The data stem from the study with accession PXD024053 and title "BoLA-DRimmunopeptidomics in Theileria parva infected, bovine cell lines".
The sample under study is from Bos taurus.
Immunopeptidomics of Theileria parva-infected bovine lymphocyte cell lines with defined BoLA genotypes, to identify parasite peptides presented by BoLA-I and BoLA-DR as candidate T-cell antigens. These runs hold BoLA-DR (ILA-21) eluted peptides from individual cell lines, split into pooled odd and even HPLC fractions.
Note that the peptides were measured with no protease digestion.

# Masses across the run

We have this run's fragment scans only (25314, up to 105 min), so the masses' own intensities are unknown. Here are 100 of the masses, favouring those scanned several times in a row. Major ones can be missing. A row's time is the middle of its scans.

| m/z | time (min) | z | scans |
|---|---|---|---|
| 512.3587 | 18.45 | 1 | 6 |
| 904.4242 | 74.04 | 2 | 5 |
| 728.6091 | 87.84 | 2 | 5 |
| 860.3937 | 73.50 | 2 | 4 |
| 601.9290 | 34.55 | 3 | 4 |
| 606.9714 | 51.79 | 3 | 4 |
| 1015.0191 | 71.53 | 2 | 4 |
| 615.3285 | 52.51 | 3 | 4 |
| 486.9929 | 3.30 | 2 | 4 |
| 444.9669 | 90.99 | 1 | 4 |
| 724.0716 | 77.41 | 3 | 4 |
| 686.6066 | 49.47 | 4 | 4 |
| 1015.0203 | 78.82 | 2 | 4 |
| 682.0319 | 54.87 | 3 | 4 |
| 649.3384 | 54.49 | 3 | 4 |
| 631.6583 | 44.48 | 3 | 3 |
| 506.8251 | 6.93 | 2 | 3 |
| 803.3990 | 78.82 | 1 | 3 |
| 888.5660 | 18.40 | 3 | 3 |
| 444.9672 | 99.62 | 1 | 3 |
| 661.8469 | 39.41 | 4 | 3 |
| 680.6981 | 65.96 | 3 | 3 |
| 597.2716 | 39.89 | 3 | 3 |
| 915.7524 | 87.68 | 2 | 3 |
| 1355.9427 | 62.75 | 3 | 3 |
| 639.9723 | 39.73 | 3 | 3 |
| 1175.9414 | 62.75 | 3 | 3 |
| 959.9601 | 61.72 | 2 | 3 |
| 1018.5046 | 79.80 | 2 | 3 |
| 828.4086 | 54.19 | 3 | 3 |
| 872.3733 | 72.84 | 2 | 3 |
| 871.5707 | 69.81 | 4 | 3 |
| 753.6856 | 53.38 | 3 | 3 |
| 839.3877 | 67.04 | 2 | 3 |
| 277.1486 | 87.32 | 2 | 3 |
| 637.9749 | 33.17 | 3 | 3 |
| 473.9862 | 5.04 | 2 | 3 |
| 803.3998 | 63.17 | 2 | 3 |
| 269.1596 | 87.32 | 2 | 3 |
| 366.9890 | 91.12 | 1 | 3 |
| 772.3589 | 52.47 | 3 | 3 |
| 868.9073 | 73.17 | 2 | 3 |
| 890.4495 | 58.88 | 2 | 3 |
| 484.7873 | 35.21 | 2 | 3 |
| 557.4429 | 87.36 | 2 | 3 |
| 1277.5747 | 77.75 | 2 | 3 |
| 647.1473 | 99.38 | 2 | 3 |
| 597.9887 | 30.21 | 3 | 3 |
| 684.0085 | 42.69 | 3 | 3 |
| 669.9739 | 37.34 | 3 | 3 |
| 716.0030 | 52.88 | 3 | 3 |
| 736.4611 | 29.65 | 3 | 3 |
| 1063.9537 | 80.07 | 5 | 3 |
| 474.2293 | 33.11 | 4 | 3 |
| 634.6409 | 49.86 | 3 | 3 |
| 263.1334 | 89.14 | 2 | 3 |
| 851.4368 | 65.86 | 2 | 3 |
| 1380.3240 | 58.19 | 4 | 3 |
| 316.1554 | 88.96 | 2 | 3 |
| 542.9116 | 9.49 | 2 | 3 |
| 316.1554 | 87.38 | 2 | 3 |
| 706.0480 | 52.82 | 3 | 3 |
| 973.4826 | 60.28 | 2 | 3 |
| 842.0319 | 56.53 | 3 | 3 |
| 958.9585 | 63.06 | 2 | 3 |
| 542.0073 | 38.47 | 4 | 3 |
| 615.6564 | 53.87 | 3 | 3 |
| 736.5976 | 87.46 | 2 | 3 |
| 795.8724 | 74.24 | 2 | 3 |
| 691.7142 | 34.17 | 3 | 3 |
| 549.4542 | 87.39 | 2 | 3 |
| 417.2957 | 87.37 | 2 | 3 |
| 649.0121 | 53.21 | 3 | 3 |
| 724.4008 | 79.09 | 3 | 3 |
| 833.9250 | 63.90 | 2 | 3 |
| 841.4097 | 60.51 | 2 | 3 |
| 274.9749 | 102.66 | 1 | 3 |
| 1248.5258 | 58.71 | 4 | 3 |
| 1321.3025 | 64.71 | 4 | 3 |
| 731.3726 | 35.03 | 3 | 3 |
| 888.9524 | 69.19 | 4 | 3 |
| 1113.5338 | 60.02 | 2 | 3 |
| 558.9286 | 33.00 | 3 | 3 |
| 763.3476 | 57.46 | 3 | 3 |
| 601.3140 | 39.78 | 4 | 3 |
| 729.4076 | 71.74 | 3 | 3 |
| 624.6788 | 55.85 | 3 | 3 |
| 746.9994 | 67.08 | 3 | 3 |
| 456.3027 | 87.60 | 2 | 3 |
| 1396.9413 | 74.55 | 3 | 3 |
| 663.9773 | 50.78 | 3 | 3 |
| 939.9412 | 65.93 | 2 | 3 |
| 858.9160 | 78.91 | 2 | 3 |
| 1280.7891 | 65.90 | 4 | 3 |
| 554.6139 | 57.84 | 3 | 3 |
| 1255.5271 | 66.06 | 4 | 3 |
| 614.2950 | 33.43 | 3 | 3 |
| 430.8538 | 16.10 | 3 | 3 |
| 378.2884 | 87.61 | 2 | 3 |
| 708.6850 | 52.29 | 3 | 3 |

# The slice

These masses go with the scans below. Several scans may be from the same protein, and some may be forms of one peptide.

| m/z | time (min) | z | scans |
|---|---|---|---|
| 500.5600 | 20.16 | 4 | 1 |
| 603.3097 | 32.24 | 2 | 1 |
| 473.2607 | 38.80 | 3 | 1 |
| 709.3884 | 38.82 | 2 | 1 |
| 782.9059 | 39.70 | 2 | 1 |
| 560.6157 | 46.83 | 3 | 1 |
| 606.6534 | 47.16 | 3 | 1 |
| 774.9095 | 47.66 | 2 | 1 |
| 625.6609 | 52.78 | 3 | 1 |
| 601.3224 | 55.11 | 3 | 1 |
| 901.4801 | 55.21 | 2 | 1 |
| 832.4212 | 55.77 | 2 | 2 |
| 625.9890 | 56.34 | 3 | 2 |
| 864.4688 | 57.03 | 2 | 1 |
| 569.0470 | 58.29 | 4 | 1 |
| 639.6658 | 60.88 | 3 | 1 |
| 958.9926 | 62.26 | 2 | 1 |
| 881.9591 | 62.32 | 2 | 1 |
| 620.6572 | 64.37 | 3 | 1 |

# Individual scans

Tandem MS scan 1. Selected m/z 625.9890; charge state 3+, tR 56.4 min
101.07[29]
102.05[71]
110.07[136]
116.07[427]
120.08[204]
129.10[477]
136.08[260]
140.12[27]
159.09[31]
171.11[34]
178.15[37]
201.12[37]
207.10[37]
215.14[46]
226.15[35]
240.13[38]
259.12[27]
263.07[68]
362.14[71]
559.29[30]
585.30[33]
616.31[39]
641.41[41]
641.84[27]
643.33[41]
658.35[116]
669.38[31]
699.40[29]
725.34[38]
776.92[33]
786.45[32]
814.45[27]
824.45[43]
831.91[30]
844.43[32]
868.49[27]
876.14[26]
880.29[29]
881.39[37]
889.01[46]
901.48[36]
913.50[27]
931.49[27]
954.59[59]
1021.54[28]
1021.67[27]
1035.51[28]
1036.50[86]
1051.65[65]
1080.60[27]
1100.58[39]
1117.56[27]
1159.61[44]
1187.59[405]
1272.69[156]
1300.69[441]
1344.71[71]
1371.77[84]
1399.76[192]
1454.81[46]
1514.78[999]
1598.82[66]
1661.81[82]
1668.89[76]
Annotation: 116.07 y1, 215.14 y2, 658.35 b6, 786.45 b7, 1187.59 b12, 1300.69 b13, 1399.76 b14, 1514.78 b15, 1661.81 b16, 585.30 b12-H2O++, 641.84 b13-H2O++, 1159.61 a12, 1272.69 a13, 1371.77 a14, 226.15 PK internal, 263.07 DM(ox) internal, 362.14 VDM(ox) internal, 120.08 imm F
Assignment: DGPKFLKSGDAAIVDM(ox)VP
Assignment confidence: strong
Close rivals: n/a
Source protein: Elongation factor 1-alpha 1 (EEF1A1, P68103)

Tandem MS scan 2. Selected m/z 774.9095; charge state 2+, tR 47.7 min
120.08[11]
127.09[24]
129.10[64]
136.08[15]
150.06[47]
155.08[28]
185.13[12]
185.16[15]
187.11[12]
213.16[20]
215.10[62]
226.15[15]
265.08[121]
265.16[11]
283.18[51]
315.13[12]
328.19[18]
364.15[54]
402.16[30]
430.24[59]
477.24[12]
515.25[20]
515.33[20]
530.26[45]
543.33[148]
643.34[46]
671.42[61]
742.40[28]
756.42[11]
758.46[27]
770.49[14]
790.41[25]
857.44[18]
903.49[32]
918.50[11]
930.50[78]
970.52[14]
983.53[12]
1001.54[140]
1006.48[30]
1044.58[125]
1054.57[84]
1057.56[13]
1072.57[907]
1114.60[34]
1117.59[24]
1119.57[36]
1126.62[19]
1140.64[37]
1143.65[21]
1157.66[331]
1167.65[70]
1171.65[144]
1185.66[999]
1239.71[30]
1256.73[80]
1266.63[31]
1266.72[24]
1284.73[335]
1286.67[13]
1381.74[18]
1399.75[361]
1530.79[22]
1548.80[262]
Annotation: 150.06 y1, 265.08 y2, 364.15 y3, 477.24 y4, 1006.48 y10, 1119.57 y11, 1266.63 y12, 155.08 b2, 283.18 b3, 430.24 b4, 543.33 b5, 671.42 b6, 758.46 b7, 930.50 b9, 1001.54 b10, 1072.57 b11, 1185.66 b12, 1284.73 b13, 1399.75 b14, 265.16 b3-H2O, 983.53 b10-H2O, 1054.57 b11-H2O, 1167.65 b12-H2O, 1266.72 b13-H2O, 1381.74 b14-H2O, 127.09 a2, 515.33 a5, 1044.58 a11, 1157.66 a12, 1256.73 a13, 1548.80 prec, 185.13 AI internal, 185.16 IV-CO internal, 187.11 VD-CO internal, 213.16 IV internal, 215.10 VD internal, 226.15 PK internal, 315.13 GDAA internal, 328.19 IVD internal, 120.08 imm F
Assignment: GPKFLKSGDAAIVDM
Assignment confidence: very strong
Close rivals: n/a
Source protein: Elongation factor 1-alpha 1 (EEF1A1, P68103)

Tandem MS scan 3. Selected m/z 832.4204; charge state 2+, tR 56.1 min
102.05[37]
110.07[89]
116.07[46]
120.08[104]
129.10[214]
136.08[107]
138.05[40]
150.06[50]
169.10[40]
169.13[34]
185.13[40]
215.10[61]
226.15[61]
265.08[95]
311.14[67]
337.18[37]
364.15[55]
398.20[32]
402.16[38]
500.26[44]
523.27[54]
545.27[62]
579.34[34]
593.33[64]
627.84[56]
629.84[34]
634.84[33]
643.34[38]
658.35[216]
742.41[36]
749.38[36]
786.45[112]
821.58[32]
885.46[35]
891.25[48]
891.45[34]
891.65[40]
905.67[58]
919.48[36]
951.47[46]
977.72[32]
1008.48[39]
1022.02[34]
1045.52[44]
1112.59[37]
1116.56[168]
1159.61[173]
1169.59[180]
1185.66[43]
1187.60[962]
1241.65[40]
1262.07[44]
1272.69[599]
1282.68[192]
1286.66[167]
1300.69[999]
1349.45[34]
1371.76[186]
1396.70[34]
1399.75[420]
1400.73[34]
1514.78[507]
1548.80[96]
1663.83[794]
Compared with scan 2, this peptide measures about 115.02 Da heavier. Recurring here: scan 2's y1, y2 and y3. Moved by the same mass: that scan's b3 to 398.20 (b4 here), b4 to 545.27 (b5 here), b5 to 658.35 (b6 here), b6 to 786.45 (b7 here), b9 to 1045.52 (b10 here).
Annotation: 150.06 y1, 265.08 y2, 364.15 y3, 1548.80 y15, 398.20 b4, 545.27 b5, 658.35 b6, 786.45 b7, 1045.52 b10, 523.27 b10++, 1116.56 b11, 1187.60 b12, 1300.69 b13, 1399.75 b14, 1514.78 b15, 1169.59 b12-H2O, 1282.68 b13-H2O, 749.38 b15-NH3++, 1159.61 a12, 1272.69 a13, 1371.76 a14, 1663.83 prec, 185.13 AI internal, 215.10 VD internal, 226.15 PK internal, 120.08 imm F
Assignment: DGPKFLKSGDAAIVDM
Assignment confidence: very strong
Close rivals: n/a
Source protein: Elongation factor 1-alpha 1 (EEF1A1, P68103)

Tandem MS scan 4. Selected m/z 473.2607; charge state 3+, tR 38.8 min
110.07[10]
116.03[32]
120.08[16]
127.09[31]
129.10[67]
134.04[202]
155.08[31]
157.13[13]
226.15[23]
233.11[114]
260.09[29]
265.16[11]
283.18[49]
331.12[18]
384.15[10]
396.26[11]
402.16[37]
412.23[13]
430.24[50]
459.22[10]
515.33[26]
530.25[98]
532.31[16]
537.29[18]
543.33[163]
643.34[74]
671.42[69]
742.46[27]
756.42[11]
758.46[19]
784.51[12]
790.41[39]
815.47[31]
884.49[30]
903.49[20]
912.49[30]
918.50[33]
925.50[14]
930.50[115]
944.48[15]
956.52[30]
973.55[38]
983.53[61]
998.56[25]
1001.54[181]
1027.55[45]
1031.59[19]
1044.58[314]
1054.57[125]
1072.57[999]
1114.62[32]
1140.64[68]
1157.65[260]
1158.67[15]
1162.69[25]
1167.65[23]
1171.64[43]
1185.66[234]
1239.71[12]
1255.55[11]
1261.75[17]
Relative to scan 2, this peptide measures about 131.04 Da lighter. Recurring here: scan 2's b4, b5, b6, b7, b9, b10, b11 and b12. Shifted by that mass: that scan's y2 to 134.04 (y1 here), y3 to 233.11 (y2 here).
Annotation: 134.04 y1, 233.11 y2, 155.08 b2, 283.18 b3, 430.24 b4, 543.33 b5, 671.42 b6, 758.46 b7, 815.47 b8, 930.50 b9, 1001.54 b10, 1072.57 b11, 1185.66 b12, 116.03 y1-H2O, 265.16 b3-H2O, 412.23 b4-H2O, 912.49 b9-H2O, 983.53 b10-H2O, 1054.57 b11-H2O, 1167.65 b12-H2O, 127.09 a2, 515.33 a5, 973.55 a10, 1044.58 a11, 226.15 PK internal, 260.09 SGD internal, 331.12 SGDA internal, 120.08 imm F
Assignment: GPKFLKSGDAAIVD
Assignment confidence: very strong
Close rivals: n/a
Source protein: Elongation factor 1-alpha 1 (EEF1A1, P68103)

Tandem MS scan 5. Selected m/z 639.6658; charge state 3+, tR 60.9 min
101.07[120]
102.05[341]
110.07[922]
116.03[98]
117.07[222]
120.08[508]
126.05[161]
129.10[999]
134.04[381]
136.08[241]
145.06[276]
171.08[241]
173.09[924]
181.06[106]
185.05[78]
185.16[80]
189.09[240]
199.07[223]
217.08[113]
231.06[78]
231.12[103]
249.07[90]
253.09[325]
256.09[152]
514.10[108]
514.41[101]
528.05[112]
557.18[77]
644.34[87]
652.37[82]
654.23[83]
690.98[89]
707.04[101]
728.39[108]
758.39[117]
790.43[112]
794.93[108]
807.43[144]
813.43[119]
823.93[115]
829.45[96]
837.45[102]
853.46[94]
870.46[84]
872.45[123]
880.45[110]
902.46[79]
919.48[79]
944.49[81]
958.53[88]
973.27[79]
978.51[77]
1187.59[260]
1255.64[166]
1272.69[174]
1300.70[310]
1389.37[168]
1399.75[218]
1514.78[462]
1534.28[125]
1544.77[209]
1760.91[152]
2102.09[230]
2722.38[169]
Relative to scan 3, this peptide measures about 253.15 Da heavier. The peaks in common include that scan's b12, b14 and b15.
Annotation: 173.09 y2, 872.45 y9, 1187.59 b12, 1399.75 b14, 1514.78 b15, 145.06 a2, 120.08 imm F
Assignment: DGPKFLKSGDAAIVDMVPG
Assignment confidence: strong
Close rivals: n/a
Source protein: Elongation factor 1-alpha 1 (EEF1A1, P68103)

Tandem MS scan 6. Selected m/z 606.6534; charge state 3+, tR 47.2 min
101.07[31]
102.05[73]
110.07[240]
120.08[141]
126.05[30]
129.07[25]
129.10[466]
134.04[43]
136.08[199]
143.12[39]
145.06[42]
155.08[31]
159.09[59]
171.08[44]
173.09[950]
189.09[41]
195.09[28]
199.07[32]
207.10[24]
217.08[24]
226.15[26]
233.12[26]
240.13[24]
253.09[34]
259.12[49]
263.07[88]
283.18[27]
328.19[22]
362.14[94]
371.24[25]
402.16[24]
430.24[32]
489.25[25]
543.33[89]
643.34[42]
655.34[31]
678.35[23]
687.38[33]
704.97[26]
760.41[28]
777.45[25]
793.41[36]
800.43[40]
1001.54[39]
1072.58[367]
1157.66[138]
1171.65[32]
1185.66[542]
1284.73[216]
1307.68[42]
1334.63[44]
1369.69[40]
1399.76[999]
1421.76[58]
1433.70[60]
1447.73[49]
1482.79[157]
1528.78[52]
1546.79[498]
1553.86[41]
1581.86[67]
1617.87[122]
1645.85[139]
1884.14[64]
Relative to scan 2, this peptide measures about 269.13 Da heavier. The peaks in common include scan 2's b3, b4, b5, b10, b11, b12, b13 and b14.
Annotation: 173.09 y2, 155.08 b2, 283.18 b3, 430.24 b4, 543.33 b5, 1001.54 b10, 1072.58 b11, 1185.66 b12, 1284.73 b13, 1399.76 b14, 1546.79 b15, 1645.85 b16, 1482.79 b15-CH4SO, 1528.78 b15-H2O, 1581.86 b16-CH4SO, 1157.66 a12, 1617.87 a16, 145.06 SG internal, 226.15 PK internal, 263.07 DM(ox) internal, 328.19 IVD internal, 362.14 VDM(ox) internal, 120.08 imm F
Assignment: GPKFLKSGDAAIVDM(ox)VPG
Assignment confidence: very strong
Close rivals: n/a
Source protein: Elongation factor 1-alpha 1 (EEF1A1, P68103)

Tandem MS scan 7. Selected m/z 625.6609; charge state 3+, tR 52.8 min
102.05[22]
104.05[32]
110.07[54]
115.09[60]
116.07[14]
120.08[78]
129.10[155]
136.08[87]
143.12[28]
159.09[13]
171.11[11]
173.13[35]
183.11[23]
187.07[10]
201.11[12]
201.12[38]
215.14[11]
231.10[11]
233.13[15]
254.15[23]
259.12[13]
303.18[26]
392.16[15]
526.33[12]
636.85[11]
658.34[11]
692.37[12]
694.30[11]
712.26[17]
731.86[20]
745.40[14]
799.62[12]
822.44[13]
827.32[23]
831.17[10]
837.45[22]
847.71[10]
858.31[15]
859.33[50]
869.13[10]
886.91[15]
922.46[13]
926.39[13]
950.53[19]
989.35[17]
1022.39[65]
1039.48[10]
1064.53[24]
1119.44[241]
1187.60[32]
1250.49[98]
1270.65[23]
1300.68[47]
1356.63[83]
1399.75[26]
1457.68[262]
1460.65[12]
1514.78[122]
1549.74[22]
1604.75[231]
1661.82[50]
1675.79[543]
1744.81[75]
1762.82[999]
Compared with scan 1, this peptide measures about 0.98 Da lighter. Recurring here: that scan's b12, b13, b14, b15 and b16. Shifted by that mass: that scan's y1 to 115.09.
Annotation: 115.09 y1, 1187.60 b12, 1300.68 b13, 1399.75 b14, 1514.78 b15, 1661.82 b16, 104.05 imm M, 120.08 imm F
Assignment: DGPKFLKSGDAAIVDM(ox)VP-(amid)
Assignment confidence: strong
Close rivals: n/a
Source protein: Elongation factor 1-alpha 1 (EEF1A1, P68103)
Likely also present: ISAFTYERTLMMEQR [z=3] - 201.12 b2, 303.18 y2, 694.30 y5, 1064.53 y8, 1356.63 y10, 1457.68 y11, 1604.75 y12, 1675.79 y13, 1762.82 y14

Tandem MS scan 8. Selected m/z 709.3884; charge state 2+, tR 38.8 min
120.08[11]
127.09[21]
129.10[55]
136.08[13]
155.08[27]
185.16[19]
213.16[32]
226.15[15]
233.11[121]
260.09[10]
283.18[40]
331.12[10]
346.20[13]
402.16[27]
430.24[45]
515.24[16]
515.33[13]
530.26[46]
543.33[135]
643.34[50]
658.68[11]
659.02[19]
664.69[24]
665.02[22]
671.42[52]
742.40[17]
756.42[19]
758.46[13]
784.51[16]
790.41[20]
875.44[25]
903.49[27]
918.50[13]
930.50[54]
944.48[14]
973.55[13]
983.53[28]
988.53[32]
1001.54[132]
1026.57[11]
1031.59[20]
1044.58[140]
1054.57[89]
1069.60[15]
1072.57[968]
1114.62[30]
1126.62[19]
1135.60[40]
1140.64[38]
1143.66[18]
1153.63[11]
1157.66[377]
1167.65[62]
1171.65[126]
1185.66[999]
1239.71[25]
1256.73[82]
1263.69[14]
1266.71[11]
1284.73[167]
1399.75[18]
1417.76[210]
Same neutral mass as scan 4, at another charge and at about the same time. Shared peaks include scan 4's b5, b6, b7, b9, b10, b11, b12 and y2.
Annotation: 233.11 y2, 346.20 y3, 875.44 y9, 988.53 y10, 1135.60 y11, 1263.69 y12, 155.08 b2, 283.18 b3, 430.24 b4, 543.33 b5, 671.42 b6, 758.46 b7, 930.50 b9, 1001.54 b10, 1072.57 b11, 1185.66 b12, 1284.73 b13, 983.53 b10-H2O, 1054.57 b11-H2O, 1167.65 b12-H2O, 1266.71 b13-H2O, 127.09 a2, 515.33 a5, 1044.58 a11, 1157.66 a12, 1256.73 a13, 1417.76 prec, 185.16 IV-CO internal, 213.16 IV internal, 226.15 PK internal, 260.09 SGD internal, 331.12 SGDA internal, 120.08 imm F
Assignment: GPKFLKSGDAAIVD
Assignment confidence: very strong
Close rivals: n/a
Source protein: Elongation factor 1-alpha 1 (EEF1A1, P68103)

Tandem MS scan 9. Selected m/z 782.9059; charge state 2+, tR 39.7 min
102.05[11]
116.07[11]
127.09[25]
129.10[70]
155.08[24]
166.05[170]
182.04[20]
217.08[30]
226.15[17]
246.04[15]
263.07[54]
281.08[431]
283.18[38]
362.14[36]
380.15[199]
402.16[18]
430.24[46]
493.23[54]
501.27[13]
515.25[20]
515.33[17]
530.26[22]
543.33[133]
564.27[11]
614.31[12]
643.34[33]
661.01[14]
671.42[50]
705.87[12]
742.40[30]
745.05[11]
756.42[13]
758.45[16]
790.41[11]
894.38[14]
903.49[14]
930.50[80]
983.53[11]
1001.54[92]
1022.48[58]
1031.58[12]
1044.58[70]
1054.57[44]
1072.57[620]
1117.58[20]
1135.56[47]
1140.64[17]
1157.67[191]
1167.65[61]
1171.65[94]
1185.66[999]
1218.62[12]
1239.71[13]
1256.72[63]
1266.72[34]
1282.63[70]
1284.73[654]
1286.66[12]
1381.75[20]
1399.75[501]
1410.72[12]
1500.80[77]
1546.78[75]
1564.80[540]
Compared with scan 2, the neutral mass is about 15.99 Da heavier. The peaks in common include scan 2's b6, b7, b9, b10, b11, b12, b13 and b14. Shifted by that mass: that scan's y1 to 166.05, y2 to 281.08, y3 to 380.15, y4 to 493.23, y10 to 1022.48.
Annotation: 166.05 y1, 281.08 y2, 380.15 y3, 493.23 y4, 564.27 y5, 894.38 y9, 1022.48 y10, 1135.56 y11, 1282.63 y12, 1410.72 y13, 705.87 y13++, 155.08 b2, 283.18 b3, 430.24 b4, 543.33 b5, 671.42 b6, 758.45 b7, 930.50 b9, 1001.54 b10, 501.27 b10++, 1072.57 b11, 1185.66 b12, 1284.73 b13, 1399.75 b14, 102.05 y1-CH4SO, 217.08 y2-CH4SO, 263.07 y2-H2O, 362.14 y3-H2O, 1218.62 y12-CH4SO, 983.53 b10-H2O, 1054.57 b11-H2O, 1167.65 b12-H2O, 1266.72 b13-H2O, 1381.75 b14-H2O, 127.09 a2, 515.33 a5, 1044.58 a11, 1256.72 a13, 1564.80 prec, 226.15 PK internal
Assignment: GPKFLKSGDAAIVDM(ox)
Assignment confidence: very strong
Close rivals: n/a
Source protein: Elongation factor 1-alpha 1 (EEF1A1, P68103)

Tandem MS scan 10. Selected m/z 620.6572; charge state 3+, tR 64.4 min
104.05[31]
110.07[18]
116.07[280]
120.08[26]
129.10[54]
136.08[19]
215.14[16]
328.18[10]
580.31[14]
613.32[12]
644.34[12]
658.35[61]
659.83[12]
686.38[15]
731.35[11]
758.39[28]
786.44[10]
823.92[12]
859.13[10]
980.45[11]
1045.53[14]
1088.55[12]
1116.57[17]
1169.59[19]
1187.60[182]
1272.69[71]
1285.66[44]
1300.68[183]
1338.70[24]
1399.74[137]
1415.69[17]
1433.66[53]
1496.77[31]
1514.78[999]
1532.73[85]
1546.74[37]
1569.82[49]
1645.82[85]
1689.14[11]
Relative to scan 1, this peptide measures about 16.00 Da lighter. The peaks in common include that scan's b6, b7, b12, b13, b14, b15, y1 and y2. Shifted by that mass: scan 1's b16 to 1645.82.
Annotation: 116.07 y1, 215.14 y2, 658.35 b6, 786.44 b7, 1045.53 b10, 1116.57 b11, 1187.60 b12, 1300.68 b13, 1399.74 b14, 1514.78 b15, 1645.82 b16, 1169.59 b12-H2O, 1496.77 b15-H2O, 1272.69 a13, 328.18 IVD internal, 104.05 imm M, 120.08 imm F
Assignment: DGPKFLKSGDAAIVDMVP
Assignment confidence: very strong
Close rivals: n/a
Source protein: Elongation factor 1-alpha 1 (EEF1A1, P68103)

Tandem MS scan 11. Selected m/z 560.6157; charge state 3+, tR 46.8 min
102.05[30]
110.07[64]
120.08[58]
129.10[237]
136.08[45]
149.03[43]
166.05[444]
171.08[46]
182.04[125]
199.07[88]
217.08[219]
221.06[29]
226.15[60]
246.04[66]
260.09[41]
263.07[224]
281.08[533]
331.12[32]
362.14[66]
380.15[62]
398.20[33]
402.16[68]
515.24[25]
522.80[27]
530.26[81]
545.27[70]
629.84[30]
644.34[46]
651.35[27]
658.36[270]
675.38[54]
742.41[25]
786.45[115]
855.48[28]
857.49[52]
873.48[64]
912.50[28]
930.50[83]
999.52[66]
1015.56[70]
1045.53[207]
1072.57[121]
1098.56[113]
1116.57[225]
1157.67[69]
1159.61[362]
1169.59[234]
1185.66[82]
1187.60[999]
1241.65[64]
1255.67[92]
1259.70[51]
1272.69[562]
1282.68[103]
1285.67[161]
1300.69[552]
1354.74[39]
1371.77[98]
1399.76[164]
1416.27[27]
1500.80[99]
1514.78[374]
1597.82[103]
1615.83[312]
Against scan 3, the neutral mass is about 16.00 Da heavier. Recurring here: that scan's b6, b7, b10, b11, b12, b13, b14 and b15. Moved by the same mass: scan 3's y1 to 166.05, y2 to 281.08, y3 to 380.15.
Annotation: 166.05 y1, 281.08 y2, 380.15 y3, 398.20 b4, 545.27 b5, 658.36 b6, 786.45 b7, 873.48 b8, 930.50 b9, 1045.53 b10, 1116.57 b11, 1187.60 b12, 1300.69 b13, 1399.76 b14, 1514.78 b15, 102.05 y1-CH4SO, 217.08 y2-CH4SO, 263.07 y2-H2O, 362.14 y3-H2O, 1500.80 y15-CH4SO, 855.48 b8-H2O, 912.50 b9-H2O, 1098.56 b11-H2O, 1169.59 b12-H2O, 1282.68 b13-H2O, 1159.61 a12, 1272.69 a13, 1371.77 a14, 226.15 PK internal, 260.09 SGD internal, 331.12 SGDA internal, 120.08 imm F
Assignment: DGPKFLKSGDAAIVDM(ox)
Assignment confidence: very strong
Close rivals: n/a
Source protein: Elongation factor 1-alpha 1 (EEF1A1, P68103)

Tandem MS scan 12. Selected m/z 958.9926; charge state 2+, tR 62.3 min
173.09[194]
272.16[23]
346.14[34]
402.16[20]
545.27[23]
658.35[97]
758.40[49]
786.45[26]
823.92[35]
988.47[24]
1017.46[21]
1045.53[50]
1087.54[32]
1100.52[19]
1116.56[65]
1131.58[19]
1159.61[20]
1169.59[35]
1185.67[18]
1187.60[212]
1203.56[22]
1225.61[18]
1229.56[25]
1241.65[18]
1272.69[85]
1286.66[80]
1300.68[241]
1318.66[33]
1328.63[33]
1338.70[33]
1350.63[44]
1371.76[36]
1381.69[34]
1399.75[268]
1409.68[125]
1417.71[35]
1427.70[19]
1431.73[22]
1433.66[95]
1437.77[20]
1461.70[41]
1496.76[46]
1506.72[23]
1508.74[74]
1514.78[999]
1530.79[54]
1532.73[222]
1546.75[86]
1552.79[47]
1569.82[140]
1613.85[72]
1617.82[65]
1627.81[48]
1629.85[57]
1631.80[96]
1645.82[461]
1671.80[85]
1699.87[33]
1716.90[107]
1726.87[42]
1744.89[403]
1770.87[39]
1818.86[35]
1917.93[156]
Same neutral mass as scan 5, at another charge. The peaks in common include scan 5's b12, b14, b15 and y2.
Annotation: 173.09 y2, 272.16 y3, 545.27 b5, 658.35 b6, 786.45 b7, 1045.53 b10, 1116.56 b11, 1187.60 b12, 1300.68 b13, 1399.75 b14, 1514.78 b15, 1645.82 b16, 1744.89 b17, 1629.85 y16-H2O, 1169.59 b12-H2O, 1496.76 b15-H2O, 1627.81 b16-H2O, 1726.87 b17-H2O, 1159.61 a12, 1272.69 a13, 1371.76 a14, 1617.82 a16, 1716.90 a17, 346.14 VDM internal
Assignment: DGPKFLKSGDAAIVDMVPG
Assignment confidence: very strong
Close rivals: n/a
Source protein: Elongation factor 1-alpha 1 (EEF1A1, P68103)
Likely also present: VPSQGVFSVAENGHVYVE [z=2] - 1017.46 y9, 1203.56 y11, 1350.63 y12, 1409.68 b14, 1506.72 y14, 1508.74 b15, 1671.80 b16, 1770.87 b17, 1818.86 y17

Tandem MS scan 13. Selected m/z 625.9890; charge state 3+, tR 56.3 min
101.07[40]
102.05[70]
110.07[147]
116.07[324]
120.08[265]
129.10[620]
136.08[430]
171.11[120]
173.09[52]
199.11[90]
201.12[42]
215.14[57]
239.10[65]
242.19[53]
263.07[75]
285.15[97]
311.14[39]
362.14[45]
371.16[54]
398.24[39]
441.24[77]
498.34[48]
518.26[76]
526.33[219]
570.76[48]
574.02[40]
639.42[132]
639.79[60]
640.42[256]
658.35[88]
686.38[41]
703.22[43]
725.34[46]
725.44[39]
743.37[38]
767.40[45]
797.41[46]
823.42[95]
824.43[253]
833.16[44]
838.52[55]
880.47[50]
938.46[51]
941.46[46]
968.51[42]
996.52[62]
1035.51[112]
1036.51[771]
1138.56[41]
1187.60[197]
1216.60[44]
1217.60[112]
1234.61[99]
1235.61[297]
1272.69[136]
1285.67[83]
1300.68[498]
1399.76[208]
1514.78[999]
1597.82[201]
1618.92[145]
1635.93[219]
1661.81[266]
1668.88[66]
The same precursor as scan 1 and at about the same time. Recurring here: that scan's b6, b12, b13, b14, b15, b16, y1 and y2.
Annotation: 116.07 y1, 215.14 y2, 658.35 b6, 1187.60 b12, 1300.68 b13, 1399.76 b14, 1514.78 b15, 1661.81 b16, 1597.82 b16-CH4SO, 1272.69 a13, 362.14 VDM(ox) internal, 120.08 imm F
Assignment: DGPKFLKSGDAAIVDM(ox)VP
Assignment confidence: strong
Close rivals: n/a
Source protein: Elongation factor 1-alpha 1 (EEF1A1, P68103)
Likely also present: IKGQVIPTPDIRIDSYG [z=3] - 239.10 y2, 242.19 b2, 526.33 b5, 639.42 b6, 823.42 y7, 938.46 y8, 1035.51 y9

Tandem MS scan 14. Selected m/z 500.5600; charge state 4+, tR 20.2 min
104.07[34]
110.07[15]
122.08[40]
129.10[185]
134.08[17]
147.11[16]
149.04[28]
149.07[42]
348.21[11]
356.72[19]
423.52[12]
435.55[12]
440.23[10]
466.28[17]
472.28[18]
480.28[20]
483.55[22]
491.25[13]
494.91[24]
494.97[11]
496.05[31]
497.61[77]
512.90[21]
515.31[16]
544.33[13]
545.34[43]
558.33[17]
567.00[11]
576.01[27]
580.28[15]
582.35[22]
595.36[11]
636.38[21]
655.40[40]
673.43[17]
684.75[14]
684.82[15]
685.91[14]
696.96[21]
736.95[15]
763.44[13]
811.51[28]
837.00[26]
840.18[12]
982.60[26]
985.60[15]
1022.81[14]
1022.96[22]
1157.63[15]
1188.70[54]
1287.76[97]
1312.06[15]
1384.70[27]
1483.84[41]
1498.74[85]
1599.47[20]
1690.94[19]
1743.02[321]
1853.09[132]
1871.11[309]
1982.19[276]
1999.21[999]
Annotation: 147.11 y1, 545.34 y5, 673.43 y6, 480.28 y9++, 544.33 y10++, 1188.70 y11, 1287.76 y12, 736.95 y14++, 515.31 y15+++, 1743.02 y18, 1871.11 y19, 129.10 b2++, 356.72 b8++, 811.51 b9, 1853.09 b19, 348.21 b8-NH3++, 496.05 prec-H2O++++, 1999.21 prec
Assignment: KKAAGAGKVTKSAQKAQKAK
Assignment confidence: very strong
Close rivals: n/a
Source protein: Elongation factor 1-alpha 1 (EEF1A1, P68103)

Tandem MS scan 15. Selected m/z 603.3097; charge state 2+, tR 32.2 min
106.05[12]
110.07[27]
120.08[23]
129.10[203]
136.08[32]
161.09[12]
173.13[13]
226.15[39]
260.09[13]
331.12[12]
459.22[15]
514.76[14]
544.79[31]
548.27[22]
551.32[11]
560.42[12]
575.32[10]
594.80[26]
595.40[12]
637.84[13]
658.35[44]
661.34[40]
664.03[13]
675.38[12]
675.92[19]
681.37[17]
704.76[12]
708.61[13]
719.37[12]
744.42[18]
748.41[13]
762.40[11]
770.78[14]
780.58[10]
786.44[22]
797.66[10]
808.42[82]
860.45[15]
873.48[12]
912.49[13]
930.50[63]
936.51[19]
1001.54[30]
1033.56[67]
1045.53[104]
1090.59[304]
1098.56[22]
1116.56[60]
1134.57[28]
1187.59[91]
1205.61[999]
Compared with scan 3, the neutral mass is about 458.22 Da lighter. Recurring here: that scan's b6, b7, b10 and b11. Shifted by that mass: scan 3's y15 to 1090.59 (y11 here).
Annotation: 161.09 y2, 548.27 y6, 661.34 y7, 808.42 y8, 936.51 y9, 1033.56 y10, 1090.59 y11, 658.35 b6, 786.44 b7, 873.48 b8, 930.50 b9, 1045.53 b10, 1116.56 b11, 912.49 b9-H2O, 1098.56 b11-H2O, 594.80 prec-NH3++, 1205.61 prec, 260.09 SGD internal, 331.12 SGDA internal, 120.08 imm F
Assignment: DGPKFLKSGDAA
Assignment confidence: very strong
Close rivals: n/a
Source protein: Elongation factor 1-alpha 1 (EEF1A1, P68103)

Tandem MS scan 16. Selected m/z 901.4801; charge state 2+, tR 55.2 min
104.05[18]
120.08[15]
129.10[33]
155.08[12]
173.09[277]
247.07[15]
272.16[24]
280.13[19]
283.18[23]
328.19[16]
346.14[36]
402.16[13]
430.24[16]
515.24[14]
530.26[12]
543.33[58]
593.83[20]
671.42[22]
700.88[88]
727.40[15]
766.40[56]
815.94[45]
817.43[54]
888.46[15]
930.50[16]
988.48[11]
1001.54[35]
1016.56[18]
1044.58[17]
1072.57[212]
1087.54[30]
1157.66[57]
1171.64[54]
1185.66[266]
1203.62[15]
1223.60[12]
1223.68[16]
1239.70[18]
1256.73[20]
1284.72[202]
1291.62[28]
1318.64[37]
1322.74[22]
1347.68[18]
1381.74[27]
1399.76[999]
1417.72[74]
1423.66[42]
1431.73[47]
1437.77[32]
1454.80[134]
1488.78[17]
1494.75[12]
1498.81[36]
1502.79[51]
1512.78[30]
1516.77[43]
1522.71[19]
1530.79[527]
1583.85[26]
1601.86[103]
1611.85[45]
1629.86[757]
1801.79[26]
Against scan 6, this peptide measures about 15.99 Da lighter. Shared peaks include scan 6's b4, b5, b10, b11, b12, b13, b14 and y2. Shifted by that mass: scan 6's b15 to 1530.79, b16 to 1629.86.
Annotation: 173.09 y2, 272.16 y3, 155.08 b2, 283.18 b3, 430.24 b4, 543.33 b5, 671.42 b6, 930.50 b9, 1001.54 b10, 1072.57 b11, 1185.66 b12, 1284.72 b13, 1399.76 b14, 1530.79 b15, 1629.86 b16, 1381.74 b14-H2O, 1512.78 b15-H2O, 1611.85 b16-H2O, 1044.58 a11, 1157.66 a12, 1256.73 a13, 1502.79 a15, 1601.86 a16, 247.07 DM internal, 328.19 IVD internal, 346.14 VDM internal, 104.05 imm M, 120.08 imm F
Assignment: GPKFLKSGDAAIVDMVPG
Assignment confidence: very strong
Close rivals: n/a
Source protein: Elongation factor 1-alpha 1 (EEF1A1, P68103)

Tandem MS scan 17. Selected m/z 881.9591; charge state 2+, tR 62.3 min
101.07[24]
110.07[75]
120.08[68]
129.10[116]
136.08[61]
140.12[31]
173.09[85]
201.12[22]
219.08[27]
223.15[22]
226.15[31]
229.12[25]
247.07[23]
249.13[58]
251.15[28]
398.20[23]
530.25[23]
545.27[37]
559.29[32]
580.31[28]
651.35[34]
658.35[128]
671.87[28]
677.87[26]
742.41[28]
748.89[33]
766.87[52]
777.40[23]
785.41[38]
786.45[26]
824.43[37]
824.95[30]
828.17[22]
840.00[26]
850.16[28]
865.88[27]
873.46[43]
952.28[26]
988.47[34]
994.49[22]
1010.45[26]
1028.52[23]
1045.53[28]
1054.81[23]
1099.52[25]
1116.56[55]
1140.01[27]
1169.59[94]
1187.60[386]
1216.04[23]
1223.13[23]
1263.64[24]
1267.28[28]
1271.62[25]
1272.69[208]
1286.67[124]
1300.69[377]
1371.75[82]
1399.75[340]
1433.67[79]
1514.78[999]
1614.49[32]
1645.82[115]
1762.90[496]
Against scan 10, this peptide measures about 97.05 Da lighter. Recurring here: scan 10's b7, b10, b11, b12, b13, b14, b15 and b16.
Annotation: 249.13 y2, 824.43 y16++, 398.20 b4, 545.27 b5, 658.35 b6, 786.45 b7, 1045.53 b10, 1116.56 b11, 1187.60 b12, 1300.69 b13, 1399.75 b14, 1514.78 b15, 1645.82 b16, 1169.59 b12-H2O, 748.89 b15-H2O++, 1272.69 a13, 1371.75 a14, 1762.90 prec, 219.08 DM-CO internal, 226.15 PK internal, 247.07 DM internal, 120.08 imm F
Assignment: DGPKFLKSGDAAIVDMV
Assignment confidence: very strong
Close rivals: n/a
Source protein: Elongation factor 1-alpha 1 (EEF1A1, P68103)

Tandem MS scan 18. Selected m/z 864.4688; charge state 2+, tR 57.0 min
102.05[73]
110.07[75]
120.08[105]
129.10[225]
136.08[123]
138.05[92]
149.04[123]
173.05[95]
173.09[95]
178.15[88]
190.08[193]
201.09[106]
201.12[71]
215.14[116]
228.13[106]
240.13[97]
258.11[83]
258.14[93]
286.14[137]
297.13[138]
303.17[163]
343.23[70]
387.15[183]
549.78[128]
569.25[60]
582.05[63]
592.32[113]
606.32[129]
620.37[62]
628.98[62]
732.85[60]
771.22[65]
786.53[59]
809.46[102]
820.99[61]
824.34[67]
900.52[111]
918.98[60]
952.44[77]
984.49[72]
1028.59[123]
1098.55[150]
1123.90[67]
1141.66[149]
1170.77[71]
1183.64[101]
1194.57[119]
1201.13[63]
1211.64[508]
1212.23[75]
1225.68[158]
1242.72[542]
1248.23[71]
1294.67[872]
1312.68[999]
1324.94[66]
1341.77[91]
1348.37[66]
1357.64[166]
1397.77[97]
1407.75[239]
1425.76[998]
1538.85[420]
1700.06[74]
Annotation: 190.08 y2, 303.17 y3, 900.52 y8, 1028.59 y9, 1141.66 y10, 1242.72 y11, 1341.77 y12, 201.09 b2, 258.11 b3, 387.15 b4, 1098.55 b10, 549.78 b10++, 1211.64 b11, 606.32 b11++, 1312.68 b12, 1425.76 b13, 1538.85 b14, 173.05 y2-NH3, 286.14 y3-NH3, 1225.68 y11-NH3, 569.25 b6-H2O, 1294.67 b12-H2O, 1407.75 b13-H2O, 173.09 a2, 1183.64 a11, 1397.77 a13, 201.12 VT internal, 215.14 TL internal, 228.13 NI internal, 102.05 imm E
Assignment: AEGEVTLQRNITLLNG
Assignment confidence: very strong
Close rivals: n/a
Source protein: Solute carrier family 7 member 5 (SLC7A5, A0A3Q1LKY5)

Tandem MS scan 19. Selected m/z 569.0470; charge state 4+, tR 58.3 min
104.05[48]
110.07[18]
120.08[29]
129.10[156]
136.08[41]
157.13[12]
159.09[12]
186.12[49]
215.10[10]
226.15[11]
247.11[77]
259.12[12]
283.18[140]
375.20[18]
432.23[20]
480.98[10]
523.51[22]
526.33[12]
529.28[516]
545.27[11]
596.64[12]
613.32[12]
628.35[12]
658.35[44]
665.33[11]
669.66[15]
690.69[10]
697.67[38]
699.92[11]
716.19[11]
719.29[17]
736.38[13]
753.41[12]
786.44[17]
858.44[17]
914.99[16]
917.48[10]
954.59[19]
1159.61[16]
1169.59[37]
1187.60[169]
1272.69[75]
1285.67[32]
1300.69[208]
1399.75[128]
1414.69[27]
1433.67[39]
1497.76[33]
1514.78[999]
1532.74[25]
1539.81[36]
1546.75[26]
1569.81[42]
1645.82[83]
Compared with scan 5, the neutral mass is about 356.18 Da heavier. Recurring here: scan 5's b12, b14 and b15. Moved by the same mass: scan 5's y2 to 529.28 (y5 here).
Annotation: 247.11 y2, 375.20 y3, 432.23 y4, 529.28 y5, 628.35 y6, 545.27 b5, 658.35 b6, 786.44 b7, 1187.60 b12, 1300.69 b13, 1399.75 b14, 1514.78 b15, 1645.82 b16, 1169.59 b12-H2O, 1497.76 b15-NH3, 1159.61 a12, 1272.69 a13, 186.12 GK internal, 215.10 VD internal, 226.15 PK internal, 283.18 GPK internal, 104.05 imm M, 120.08 imm F
Assignment: DGPKFLKSGDAAIVDMVPGKPM
Assignment confidence: very strong
Close rivals: n/a
Source protein: Elongation factor 1-alpha 1 (EEF1A1, P68103)

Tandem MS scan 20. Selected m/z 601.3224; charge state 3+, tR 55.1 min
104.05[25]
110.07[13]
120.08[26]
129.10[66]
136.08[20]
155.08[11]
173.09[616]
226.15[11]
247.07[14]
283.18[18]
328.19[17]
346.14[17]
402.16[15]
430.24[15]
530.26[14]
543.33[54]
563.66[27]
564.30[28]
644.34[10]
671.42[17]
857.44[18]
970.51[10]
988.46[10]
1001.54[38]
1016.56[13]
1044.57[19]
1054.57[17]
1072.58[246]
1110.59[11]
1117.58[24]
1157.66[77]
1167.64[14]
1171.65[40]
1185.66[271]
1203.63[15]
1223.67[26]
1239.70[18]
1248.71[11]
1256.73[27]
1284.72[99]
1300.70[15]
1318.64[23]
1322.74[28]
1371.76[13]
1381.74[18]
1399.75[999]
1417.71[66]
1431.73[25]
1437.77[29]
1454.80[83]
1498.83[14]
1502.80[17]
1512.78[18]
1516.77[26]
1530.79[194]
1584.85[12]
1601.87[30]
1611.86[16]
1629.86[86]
The same neutral mass as scan 16, at another charge and at about the same time. Recurring here: scan 16's b10, b11, b12, b13, b14, b15, b16 and y2.
Annotation: 173.09 y2, 155.08 b2, 283.18 b3, 430.24 b4, 543.33 b5, 671.42 b6, 1001.54 b10, 1072.58 b11, 1185.66 b12, 1284.72 b13, 1399.75 b14, 1530.79 b15, 1629.86 b16, 1054.57 b11-H2O, 1167.64 b12-H2O, 1381.74 b14-H2O, 1512.78 b15-H2O, 1611.86 b16-H2O, 1044.57 a11, 1157.66 a12, 1256.73 a13, 1371.76 a14, 1502.80 a15, 1601.87 a16, 226.15 PK internal, 247.07 DM internal, 328.19 IVD internal, 346.14 VDM internal, 104.05 imm M, 120.08 imm F
Assignment: GPKFLKSGDAAIVDMVPG
Assignment confidence: very strong
Close rivals: n/a
Source protein: Elongation factor 1-alpha 1 (EEF1A1, P68103)

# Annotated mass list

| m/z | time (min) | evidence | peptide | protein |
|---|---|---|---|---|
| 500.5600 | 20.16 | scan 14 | KKAAGAGKVTKSAQKAQKAK | EEF1A1 |
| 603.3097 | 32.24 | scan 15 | DGPKFLKSGDAA | EEF1A1 |
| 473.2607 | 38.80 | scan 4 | GPKFLKSGDAAIVD | EEF1A1 |
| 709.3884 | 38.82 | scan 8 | GPKFLKSGDAAIVD | EEF1A1 |
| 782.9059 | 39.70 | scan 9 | GPKFLKSGDAAIVDM(ox) | EEF1A1 |
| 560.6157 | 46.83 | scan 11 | DGPKFLKSGDAAIVDM(ox) | EEF1A1 |
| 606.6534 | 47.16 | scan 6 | GPKFLKSGDAAIVDM(ox)VPG | EEF1A1 |
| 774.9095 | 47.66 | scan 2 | GPKFLKSGDAAIVDM | EEF1A1 |
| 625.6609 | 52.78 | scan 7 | DGPKFLKSGDAAIVDM(ox)VP-(amid) | EEF1A1 |
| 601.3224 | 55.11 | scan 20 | GPKFLKSGDAAIVDMVPG | EEF1A1 |
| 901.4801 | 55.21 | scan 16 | GPKFLKSGDAAIVDMVPG | EEF1A1 |
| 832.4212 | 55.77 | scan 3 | DGPKFLKSGDAAIVDM | EEF1A1 |
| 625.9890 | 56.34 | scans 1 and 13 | DGPKFLKSGDAAIVDM(ox)VP | EEF1A1 |
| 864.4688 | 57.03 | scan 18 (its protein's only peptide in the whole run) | AEGEVTLQRNITLLNG | SLC7A5 (rests on one peptide) |
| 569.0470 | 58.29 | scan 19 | DGPKFLKSGDAAIVDMVPGKPM | EEF1A1 |
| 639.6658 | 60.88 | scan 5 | DGPKFLKSGDAAIVDMVPG | EEF1A1 |
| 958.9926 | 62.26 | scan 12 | DGPKFLKSGDAAIVDMVPG | EEF1A1 |
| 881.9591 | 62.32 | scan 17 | DGPKFLKSGDAAIVDMV | EEF1A1 |
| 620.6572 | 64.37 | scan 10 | DGPKFLKSGDAAIVDMVP | EEF1A1 |

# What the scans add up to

- Scans 1, 2, 3, 4, 5, 6, 7, 8, 9, 10, 11, 12, 13, 14, 15, 16, 17, 19 and 20: 10 peptides of Elongation factor 1-alpha 1 (EEF1A1, P68103). These scans cover residues 389-410 and 443-462 of its 462 residues.